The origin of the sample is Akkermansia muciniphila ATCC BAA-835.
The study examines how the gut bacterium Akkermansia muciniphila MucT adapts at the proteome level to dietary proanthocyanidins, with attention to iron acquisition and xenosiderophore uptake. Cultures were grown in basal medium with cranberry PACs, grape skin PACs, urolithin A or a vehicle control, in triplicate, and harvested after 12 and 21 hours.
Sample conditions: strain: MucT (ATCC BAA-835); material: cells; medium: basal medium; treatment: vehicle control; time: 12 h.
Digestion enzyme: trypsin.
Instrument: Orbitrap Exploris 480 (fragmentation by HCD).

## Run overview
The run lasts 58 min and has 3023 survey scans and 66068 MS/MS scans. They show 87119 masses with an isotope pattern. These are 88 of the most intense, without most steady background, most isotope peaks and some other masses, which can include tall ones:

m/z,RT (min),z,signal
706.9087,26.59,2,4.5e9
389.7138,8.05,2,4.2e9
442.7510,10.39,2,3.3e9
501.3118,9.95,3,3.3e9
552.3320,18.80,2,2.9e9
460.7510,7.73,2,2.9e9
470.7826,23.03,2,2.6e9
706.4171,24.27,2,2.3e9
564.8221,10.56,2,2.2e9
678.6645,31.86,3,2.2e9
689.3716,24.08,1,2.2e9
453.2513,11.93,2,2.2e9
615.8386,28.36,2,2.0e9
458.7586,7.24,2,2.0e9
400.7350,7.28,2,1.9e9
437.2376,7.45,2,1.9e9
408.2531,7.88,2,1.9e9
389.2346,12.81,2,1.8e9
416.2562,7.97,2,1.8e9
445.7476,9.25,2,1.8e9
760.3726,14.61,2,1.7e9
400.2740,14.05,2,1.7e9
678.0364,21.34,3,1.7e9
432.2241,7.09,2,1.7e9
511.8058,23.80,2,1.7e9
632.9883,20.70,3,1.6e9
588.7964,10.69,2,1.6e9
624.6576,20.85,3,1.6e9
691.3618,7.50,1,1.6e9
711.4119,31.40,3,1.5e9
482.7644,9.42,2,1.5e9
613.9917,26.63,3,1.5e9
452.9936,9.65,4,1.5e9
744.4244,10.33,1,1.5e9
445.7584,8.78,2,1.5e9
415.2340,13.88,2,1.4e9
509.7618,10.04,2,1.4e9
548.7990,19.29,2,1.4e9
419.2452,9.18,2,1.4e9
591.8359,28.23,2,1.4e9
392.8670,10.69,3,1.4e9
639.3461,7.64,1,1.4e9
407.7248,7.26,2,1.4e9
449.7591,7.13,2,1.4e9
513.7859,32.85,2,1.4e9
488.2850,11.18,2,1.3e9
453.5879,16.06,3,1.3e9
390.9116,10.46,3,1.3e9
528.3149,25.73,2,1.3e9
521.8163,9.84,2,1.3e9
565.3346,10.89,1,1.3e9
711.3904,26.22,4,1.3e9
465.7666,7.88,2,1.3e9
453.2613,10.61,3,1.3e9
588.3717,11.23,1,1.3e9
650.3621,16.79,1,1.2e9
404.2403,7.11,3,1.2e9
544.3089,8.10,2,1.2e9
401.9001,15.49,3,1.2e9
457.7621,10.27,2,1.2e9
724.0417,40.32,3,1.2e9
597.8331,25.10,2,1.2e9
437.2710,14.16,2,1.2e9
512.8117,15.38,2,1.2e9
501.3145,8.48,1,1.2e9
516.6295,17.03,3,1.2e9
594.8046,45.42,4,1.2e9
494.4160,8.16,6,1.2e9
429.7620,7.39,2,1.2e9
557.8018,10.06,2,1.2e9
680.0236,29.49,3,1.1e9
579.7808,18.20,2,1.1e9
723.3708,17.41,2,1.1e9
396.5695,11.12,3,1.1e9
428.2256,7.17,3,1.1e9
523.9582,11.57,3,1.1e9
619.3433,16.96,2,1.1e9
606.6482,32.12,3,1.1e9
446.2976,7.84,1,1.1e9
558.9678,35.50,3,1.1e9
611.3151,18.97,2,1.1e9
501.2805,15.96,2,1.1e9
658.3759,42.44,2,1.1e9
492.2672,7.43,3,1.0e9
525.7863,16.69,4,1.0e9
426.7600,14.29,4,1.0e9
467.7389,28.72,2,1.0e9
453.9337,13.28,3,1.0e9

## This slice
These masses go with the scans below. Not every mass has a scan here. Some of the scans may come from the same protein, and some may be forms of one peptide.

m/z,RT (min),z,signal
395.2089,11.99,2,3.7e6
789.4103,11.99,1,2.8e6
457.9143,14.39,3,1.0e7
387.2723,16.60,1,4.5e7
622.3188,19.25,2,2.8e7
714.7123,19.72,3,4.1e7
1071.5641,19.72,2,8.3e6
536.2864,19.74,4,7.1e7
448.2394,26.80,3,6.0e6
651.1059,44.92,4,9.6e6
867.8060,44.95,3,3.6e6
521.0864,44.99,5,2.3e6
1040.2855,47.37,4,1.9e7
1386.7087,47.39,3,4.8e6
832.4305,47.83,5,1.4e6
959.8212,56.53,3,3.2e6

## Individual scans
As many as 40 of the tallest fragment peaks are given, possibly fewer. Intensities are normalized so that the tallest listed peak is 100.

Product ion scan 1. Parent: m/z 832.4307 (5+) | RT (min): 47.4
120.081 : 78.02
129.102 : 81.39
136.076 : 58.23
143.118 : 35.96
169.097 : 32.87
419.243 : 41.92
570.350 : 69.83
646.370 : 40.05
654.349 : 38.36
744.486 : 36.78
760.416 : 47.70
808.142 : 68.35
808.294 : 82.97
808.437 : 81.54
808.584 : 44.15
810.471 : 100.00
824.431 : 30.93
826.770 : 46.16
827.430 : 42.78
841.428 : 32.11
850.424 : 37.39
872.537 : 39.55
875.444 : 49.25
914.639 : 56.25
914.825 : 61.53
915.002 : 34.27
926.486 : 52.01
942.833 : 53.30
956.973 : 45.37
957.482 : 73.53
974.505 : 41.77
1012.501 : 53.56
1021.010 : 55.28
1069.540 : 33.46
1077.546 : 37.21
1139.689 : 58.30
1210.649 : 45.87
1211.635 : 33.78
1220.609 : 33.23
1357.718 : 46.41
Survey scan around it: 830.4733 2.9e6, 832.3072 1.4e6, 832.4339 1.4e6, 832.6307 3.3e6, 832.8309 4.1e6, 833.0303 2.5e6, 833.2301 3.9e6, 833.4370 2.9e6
Putative peptide: LGTAKPELPFSTTVNYDGLLQDVQAGHTMVVDNGGILMR
Chance of being right: 60%
Could also be: none of these, probability 40%
What each peak is: immonium F (120.081); immonium Y (136.076); a2 (143.118); y3 (419.243); y6 (646.370); y7 (760.416); b8 (810.471); y8 (875.444); y18^2 (956.973); y9-NH3 (957.482); y9 (974.505); y19-NH3^2 (1012.501); y19^2 (1021.010); y20^2 (1077.546)

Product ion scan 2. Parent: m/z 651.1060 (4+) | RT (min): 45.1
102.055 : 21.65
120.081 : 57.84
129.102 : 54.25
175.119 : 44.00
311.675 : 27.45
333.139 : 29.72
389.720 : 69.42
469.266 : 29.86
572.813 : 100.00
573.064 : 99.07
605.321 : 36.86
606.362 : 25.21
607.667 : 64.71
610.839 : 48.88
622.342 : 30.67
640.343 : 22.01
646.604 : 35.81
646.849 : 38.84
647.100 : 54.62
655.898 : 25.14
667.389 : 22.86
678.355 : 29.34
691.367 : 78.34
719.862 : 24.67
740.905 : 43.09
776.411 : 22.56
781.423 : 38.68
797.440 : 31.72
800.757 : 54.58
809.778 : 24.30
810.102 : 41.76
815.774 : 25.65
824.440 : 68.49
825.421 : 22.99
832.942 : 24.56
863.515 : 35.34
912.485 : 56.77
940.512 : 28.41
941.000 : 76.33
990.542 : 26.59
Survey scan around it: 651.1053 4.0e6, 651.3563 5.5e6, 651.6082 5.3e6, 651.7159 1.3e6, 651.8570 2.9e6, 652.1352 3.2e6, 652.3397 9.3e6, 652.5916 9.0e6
Putative peptide: IAEVRPDRLICDVLTEGVFGSRR
Chance of being right: 99%
Could also be: none
What each peak is: immonium E (102.055); immonium F (120.081); y1 (175.119); y5^2 (311.675); y7^2 (389.720); b8^2 (469.266); y20^4 (572.813); y20^4 isotope (573.064); y5-NH3 (605.321); y16^3 (607.667); y11^2 (610.839); y5 (622.342); precursor-H2O^4 (646.604); precursor-NH3^4 (646.849); precursor-NH3^4 isotope (647.100); y18^3 (678.355); b12^2 (691.367); y13^2 (719.862); b13^2 (740.905); y14^2 (776.411); b7 (781.423); b14^2 (797.440); b22^3 (809.778); y15-NH3^2 (824.440); y15^2 (832.942); b16^2 (912.485); b17^2 (941.000); b18^2 (990.542)

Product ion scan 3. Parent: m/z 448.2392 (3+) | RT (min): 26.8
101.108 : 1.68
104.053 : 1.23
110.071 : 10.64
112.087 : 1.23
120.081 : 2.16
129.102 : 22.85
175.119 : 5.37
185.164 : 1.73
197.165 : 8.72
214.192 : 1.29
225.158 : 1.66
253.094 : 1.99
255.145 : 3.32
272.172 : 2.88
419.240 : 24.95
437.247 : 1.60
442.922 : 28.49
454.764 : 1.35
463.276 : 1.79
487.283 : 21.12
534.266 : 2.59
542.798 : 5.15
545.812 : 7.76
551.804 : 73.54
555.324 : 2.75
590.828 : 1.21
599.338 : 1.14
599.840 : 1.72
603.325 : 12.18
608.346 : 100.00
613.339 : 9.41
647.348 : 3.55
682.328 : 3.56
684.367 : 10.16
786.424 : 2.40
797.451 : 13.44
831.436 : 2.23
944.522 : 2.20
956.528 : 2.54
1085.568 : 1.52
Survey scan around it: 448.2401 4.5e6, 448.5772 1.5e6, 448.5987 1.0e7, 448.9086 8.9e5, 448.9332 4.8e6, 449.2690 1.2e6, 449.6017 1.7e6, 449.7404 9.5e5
Putative peptide: HDWVREVVFR
Chance of being right: 90%
Could also be: none
What each peak is: immonium H (110.071); immonium R-NH3 (112.087); immonium F (120.081); y1 (175.119); b2 (253.094); y8^2 (545.812); y9^2 (603.325)

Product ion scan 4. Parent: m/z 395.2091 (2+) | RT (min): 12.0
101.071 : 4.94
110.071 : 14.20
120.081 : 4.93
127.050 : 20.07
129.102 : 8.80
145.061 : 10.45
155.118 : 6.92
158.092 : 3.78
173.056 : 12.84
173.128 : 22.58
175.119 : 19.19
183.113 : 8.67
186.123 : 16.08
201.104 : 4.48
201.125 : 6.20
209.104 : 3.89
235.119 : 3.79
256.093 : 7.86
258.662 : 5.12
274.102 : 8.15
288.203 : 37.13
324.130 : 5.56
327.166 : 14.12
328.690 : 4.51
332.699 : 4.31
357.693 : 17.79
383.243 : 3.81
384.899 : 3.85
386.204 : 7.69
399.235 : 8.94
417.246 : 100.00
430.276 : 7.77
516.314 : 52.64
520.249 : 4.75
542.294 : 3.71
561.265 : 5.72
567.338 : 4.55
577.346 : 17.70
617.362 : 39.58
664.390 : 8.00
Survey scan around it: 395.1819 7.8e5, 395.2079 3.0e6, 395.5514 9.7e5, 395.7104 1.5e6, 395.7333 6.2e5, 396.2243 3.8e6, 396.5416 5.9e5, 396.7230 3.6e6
Putative peptide: GDTVEIR
Chance of being right: 99%
Could also be: none
What each peak is: a2 (145.061); y1-NH3 (158.092); b2 (173.056); TV-CO internal (173.128); y1 (175.119); TV-H2O internal (183.113); TV internal (201.125); b3-H2O (256.093); y4^2 (258.662); b3 (274.102); y2 (288.203); y6-H2O^2 (357.693); precursor-H2O^2 (386.204); y3-H2O (399.235); y3 (417.246); y4 (516.314); y5 (617.362)
Likely also present: HADPVPHLAAR, charge 3, m/z 395.22; its peaks: b2 (209.104); b3 (324.130); y4 (430.276); b5 (520.249); y5 (567.338); y6 (664.390)

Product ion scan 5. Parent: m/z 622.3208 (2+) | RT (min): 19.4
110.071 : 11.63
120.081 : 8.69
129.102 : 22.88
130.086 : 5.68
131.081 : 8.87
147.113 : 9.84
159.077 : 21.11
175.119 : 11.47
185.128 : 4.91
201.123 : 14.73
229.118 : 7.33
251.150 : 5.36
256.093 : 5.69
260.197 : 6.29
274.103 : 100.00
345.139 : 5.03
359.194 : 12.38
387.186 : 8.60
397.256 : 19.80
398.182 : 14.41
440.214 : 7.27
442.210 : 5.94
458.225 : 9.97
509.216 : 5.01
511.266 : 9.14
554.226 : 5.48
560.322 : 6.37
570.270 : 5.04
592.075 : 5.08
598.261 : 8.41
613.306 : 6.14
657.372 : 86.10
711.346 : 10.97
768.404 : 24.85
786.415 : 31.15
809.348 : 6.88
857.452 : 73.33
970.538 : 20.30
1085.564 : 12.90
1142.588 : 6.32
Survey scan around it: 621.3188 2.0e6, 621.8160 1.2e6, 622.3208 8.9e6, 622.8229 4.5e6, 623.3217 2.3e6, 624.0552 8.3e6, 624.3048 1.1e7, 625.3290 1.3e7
Putative peptide: TGDLAEPYHLK
Chance of being right: 99%
Could also be: none
What each peak is: immonium H (110.071); y1-H2O (129.102); y1-NH3 (130.086); a2 (131.081); y1 (147.113); b2 (159.077); LA internal (185.128); DL-CO internal (201.123); DL internal (229.118); HL internal (251.150); b3-H2O (256.093); y2 (260.197); b3 (274.103); a4 (359.194); b4 (387.186); y3 (397.256); PYH internal (398.182); b5-H2O (440.214); b5 (458.225); PYHL internal (511.266); y4 (560.322); y5 (657.372); y6-H2O (768.404); y6 (786.415); y7 (857.452); y8 (970.538); y9 (1085.564); y10 (1142.588)

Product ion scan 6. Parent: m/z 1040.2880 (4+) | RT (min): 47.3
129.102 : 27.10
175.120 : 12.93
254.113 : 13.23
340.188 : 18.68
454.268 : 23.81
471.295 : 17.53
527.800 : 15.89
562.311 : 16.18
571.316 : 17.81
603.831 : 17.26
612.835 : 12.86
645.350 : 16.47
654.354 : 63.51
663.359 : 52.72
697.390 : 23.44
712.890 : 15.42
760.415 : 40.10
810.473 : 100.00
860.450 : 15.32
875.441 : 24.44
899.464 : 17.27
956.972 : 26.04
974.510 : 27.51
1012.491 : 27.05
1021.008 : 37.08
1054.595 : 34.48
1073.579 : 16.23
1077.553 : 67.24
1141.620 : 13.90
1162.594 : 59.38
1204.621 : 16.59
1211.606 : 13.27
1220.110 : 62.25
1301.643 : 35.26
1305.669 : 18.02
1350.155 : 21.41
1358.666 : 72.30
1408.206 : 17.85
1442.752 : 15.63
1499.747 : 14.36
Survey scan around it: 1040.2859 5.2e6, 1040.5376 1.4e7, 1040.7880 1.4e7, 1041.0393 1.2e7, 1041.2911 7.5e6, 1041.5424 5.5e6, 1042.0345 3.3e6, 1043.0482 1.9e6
Putative peptide: LGTAKPELPFSTTVNYDGLLQDVQAGHTMVVDNGGILMR
Chance of being right: 99%
Could also be: none
What each peak is: y1 (175.120); PEL internal (340.188); b9^2 (454.268); b5 (471.295); b10^2 (527.800); b11-H2O^2 (562.311); b11^2 (571.316); b12-H2O^2 (612.835); b13-H2O^2 (663.359); b7 (697.390); b14-H2O^2 (712.890); y7 (760.415); b8 (810.473); b16^2 (860.450); y8 (875.441); y17^2 (899.464); y18^2 (956.972); y9 (974.510); y19-NH3^2 (1012.491); y19^2 (1021.008); b10 (1054.595); y10 (1073.579); y20^2 (1077.553); b11 (1141.620); y22^2 (1162.594); y11 (1204.621); y23-NH3^2 (1211.606); y23^2 (1220.110); y24^2 (1301.643); y12 (1305.669); y25-NH3^2 (1350.155); y25^2 (1358.666); y26^2 (1408.206); y14 (1499.747)

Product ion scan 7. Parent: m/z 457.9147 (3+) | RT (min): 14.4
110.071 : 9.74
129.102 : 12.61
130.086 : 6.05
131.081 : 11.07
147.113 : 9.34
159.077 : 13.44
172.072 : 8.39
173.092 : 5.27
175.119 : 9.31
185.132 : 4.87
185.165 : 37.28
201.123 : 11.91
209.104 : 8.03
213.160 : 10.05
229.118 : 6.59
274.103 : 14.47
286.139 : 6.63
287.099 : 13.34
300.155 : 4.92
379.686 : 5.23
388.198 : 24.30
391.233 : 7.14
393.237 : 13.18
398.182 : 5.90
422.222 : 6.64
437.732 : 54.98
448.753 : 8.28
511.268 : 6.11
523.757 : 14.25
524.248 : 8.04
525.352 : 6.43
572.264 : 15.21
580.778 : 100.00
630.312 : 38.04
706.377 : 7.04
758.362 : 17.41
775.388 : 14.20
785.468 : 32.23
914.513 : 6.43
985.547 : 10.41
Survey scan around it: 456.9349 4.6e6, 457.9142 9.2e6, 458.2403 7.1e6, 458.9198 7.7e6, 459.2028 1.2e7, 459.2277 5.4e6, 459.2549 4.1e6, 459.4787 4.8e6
Against scan 5, the neutral mass is about 128.10 Da heavier. Shared peaks include scan 5's b2, b3 and y1. Moved by the same mass: that scan's y3 to 525.352 (y4 here), y5 to 785.468 (y6 here), y6 to 914.513 (y7 here), y7 to 985.547 (y8 here).
Putative peptide: TGDLAEPYHLKK
Chance of being right: 99%
Could also be: none
What each peak is: immonium H (110.071); y1-H2O (129.102); y1-NH3 (130.086); a2 (131.081); y1 (147.113); b2 (159.077); b3 (274.103); GDL internal (286.139); DLA internal (300.155); y6^2 (393.237); PYH internal (398.182); y7-H2O^2 (448.753); PYHL internal (511.268); y4 (525.352); y6 (785.468); y7 (914.513); y8 (985.547)

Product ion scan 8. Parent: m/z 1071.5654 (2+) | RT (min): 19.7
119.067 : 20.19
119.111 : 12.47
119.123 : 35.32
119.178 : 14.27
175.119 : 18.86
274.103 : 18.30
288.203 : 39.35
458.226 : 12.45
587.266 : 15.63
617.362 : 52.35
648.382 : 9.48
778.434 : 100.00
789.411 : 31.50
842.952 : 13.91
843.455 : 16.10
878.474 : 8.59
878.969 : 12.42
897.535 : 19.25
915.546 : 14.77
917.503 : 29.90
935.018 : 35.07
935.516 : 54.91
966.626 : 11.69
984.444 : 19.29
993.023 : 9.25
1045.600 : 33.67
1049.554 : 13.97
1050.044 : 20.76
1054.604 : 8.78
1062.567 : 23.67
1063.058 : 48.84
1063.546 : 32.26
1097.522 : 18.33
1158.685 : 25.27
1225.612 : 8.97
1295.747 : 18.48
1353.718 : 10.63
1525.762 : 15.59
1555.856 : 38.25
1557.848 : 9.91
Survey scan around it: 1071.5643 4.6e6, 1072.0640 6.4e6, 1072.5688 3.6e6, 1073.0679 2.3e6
Relative to scan 7, this peptide measures about 770.39 Da heavier. Recurring here: that scan's b3. Shifted by that mass, divided by the ion's charge: scan 7's y1 to 917.503 (y8 here), y4 to 1295.747 (y11 here), y6 to 1555.856 (y13 here), y6^2 to 778.434 (y13^2 here).
Putative peptide: TGDLAEPYHLKKGDTVEIR
Chance of being right: 99%
Could also be: none
What each peak is: y1 (175.119); b3 (274.103); y2 (288.203); b5 (458.226); b6 (587.266); y5 (617.362); y11^2 (648.382); y13^2 (778.434); y7 (789.411); y14^2 (842.952); y14^2 isotope (843.455); y15^2 (878.474); y15^2 isotope (878.969); y8 (917.503); y16^2 (935.018); y16^2 isotope (935.516); b9 (984.444); y9 (1045.600); precursor-H2O^2 (1062.567); precursor-NH3^2 (1063.058); b10 (1097.522); y10 (1158.685); b11 (1225.612); y11 (1295.747); b12 (1353.718); b14 (1525.762); y13 (1555.856)

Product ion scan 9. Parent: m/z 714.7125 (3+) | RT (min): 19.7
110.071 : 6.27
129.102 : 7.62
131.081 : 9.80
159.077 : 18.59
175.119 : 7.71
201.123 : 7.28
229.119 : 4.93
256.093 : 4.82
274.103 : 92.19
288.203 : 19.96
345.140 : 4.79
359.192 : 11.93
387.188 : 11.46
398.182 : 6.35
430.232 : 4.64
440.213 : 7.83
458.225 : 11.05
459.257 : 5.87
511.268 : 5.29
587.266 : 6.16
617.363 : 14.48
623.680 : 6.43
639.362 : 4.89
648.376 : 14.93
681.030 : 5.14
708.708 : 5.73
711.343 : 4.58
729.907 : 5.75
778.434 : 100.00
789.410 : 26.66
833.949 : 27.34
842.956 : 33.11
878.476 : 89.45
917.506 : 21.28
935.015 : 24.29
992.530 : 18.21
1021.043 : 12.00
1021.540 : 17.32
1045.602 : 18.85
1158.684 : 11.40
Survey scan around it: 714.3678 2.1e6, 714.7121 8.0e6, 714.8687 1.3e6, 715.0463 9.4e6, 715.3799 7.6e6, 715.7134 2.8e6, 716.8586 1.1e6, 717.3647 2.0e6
The same neutral mass as scan 8, at another charge and at about the same time. The peaks in common include scan 8's y8, y9, y10, y11^2, y13^2, y14^2, y15^2 and y16^2.
Putative peptide: TGDLAEPYHLKKGDTVEIR
Chance of being right: 99%
Could also be: none
What each peak is: immonium H (110.071); a2 (131.081); b2 (159.077); y1 (175.119); TV internal (201.123); DL internal (229.119); b3-H2O (256.093); b3 (274.103); y2 (288.203); a4 (359.192); b4 (387.188); PYH internal (398.182); a5 (430.232); b5-H2O (440.213); b5 (458.225); y8^2 (459.257); PYHL internal (511.268); b6 (587.266); y5 (617.363); y16^3 (623.680); PYHLK internal (639.362); y11^2 (648.376); y18^3 (681.030); precursor-H2O^3 (708.708); y12^2 (729.907); y13^2 (778.434); y7 (789.410); y14-H2O^2 (833.949); y14^2 (842.956); y15^2 (878.476); y8 (917.506); y16^2 (935.015); y17^2 (992.530); y18^2 (1021.043); y18^2 isotope (1021.540); y9 (1045.602); y10 (1158.684)

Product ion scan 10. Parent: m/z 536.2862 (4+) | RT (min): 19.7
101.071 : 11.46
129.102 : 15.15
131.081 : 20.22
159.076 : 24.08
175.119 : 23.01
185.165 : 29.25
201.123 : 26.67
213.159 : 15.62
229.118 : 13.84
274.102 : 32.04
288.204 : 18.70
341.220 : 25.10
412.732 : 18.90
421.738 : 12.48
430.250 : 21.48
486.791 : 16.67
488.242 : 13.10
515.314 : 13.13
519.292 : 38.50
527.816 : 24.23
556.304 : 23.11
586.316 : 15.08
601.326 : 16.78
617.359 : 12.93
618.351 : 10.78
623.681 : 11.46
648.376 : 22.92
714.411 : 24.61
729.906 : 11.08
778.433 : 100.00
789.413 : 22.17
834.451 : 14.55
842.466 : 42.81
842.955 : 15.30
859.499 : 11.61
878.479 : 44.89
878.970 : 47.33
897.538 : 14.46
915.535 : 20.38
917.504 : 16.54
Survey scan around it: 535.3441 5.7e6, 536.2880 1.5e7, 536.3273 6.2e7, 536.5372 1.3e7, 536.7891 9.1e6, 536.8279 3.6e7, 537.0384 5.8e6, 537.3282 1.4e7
Same neutral mass as scan 9, at another charge and at about the same time. Recurring here: that scan's y7, y8, y11^2, y12^2, y13^2, y14^2, y15^2 and y16^3.
Putative peptide: TGDLAEPYHLKKGDTVEIR
Chance of being right: 99%
Could also be: none
What each peak is: a2 (131.081); b2 (159.076); y1 (175.119); TV internal (201.123); DL internal (229.118); b3 (274.102); y2 (288.204); y13^3 (519.292); y5 (617.359); y16^3 (623.681); y11^2 (648.376); y12^2 (729.906); y13^2 (778.433); y7 (789.413); y14-NH3^2 (834.451); y14^2 (842.955); y15^2 (878.479); y8 (917.504)

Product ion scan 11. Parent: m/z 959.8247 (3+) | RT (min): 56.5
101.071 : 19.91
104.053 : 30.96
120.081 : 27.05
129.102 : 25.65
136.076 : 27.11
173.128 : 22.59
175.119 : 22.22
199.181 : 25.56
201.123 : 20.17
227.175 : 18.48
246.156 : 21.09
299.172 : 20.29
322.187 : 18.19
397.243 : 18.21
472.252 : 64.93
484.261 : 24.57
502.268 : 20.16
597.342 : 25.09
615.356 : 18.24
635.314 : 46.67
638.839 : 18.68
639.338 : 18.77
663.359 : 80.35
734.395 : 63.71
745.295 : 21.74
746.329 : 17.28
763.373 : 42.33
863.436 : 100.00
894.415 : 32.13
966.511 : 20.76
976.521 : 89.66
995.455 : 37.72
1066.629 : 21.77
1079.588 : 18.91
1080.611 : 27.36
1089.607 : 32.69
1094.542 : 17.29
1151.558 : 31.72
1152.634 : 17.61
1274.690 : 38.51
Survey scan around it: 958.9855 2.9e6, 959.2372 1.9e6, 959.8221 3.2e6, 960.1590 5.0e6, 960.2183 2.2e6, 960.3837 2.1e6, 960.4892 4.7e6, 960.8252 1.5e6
Putative peptide: IIC[+71.0371]TIGPATDTSDMLGQLIEAGANVFR
Chance of being right: 40%
Could also be: none of these, probability 60%
What each peak is: immonium Q (101.071); immonium M (104.053); immonium F (120.081); y1 (175.119); a2 (199.181); b2 (227.175); LGQ internal (299.172); y2 (322.187); b4-H2O (484.261); b4 (502.268); b5-H2O (597.342); b5 (615.356); y6 (663.359); y7 (734.395); y8 (863.436); y9 (976.521); y10 (1089.607); y21-H2O^2 (1094.542); y12 (1274.690)

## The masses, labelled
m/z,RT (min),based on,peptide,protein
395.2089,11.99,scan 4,GDTVEIR,Pyruvate kinase (B2UNF7)
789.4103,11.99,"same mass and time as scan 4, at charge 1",GDTVEIR,Pyruvate kinase (B2UNF7)
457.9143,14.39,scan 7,TGDLAEPYHLKK,Pyruvate kinase (B2UNF7)
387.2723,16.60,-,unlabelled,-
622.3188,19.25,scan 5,TGDLAEPYHLK,Pyruvate kinase (B2UNF7)
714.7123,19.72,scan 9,TGDLAEPYHLKKGDTVEIR,Pyruvate kinase (B2UNF7)
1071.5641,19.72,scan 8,TGDLAEPYHLKKGDTVEIR,Pyruvate kinase (B2UNF7)
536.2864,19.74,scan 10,TGDLAEPYHLKKGDTVEIR,Pyruvate kinase (B2UNF7)
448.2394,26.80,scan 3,HDWVREVVFR,Pyruvate kinase (B2UNF7)
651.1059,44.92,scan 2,IAEVRPDRLICDVLTEGVFGSRR,Pyruvate kinase (B2UNF7)
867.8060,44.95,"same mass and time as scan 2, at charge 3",IAEVRPDRLICDVLTEGVFGSRR,Pyruvate kinase (B2UNF7)
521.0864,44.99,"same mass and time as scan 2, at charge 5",IAEVRPDRLICDVLTEGVFGSRR,Pyruvate kinase (B2UNF7)
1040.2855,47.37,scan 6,LGTAKPELPFSTTVNYDGLLQDVQAGHTMVVDNGGILMR,Pyruvate kinase (B2UNF7)
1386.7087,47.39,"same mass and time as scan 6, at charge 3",LGTAKPELPFSTTVNYDGLLQDVQAGHTMVVDNGGILMR,Pyruvate kinase (B2UNF7)
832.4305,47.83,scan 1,LGTAKPELPFSTTVNYDGLLQDVQAGHTMVVDNGGILMR (uncertain),"Pyruvate kinase (B2UNF7), if the peptide is right"
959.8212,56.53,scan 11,IIC[+71.0371]TIGPATDTSDMLGQLIEAGANVFR (only a guess),"Pyruvate kinase (B2UNF7), if the peptide is right"

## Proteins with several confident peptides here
- Scans 2, 3, 4, 5, 6, 7, 8, 9 and 10: 7 peptides of Pyruvate kinase (Amuc_0431, B2UNF7). These scans cover residues 46-55 and 80-160 of its 473 residues. Scans 1 and 11 may belong here too.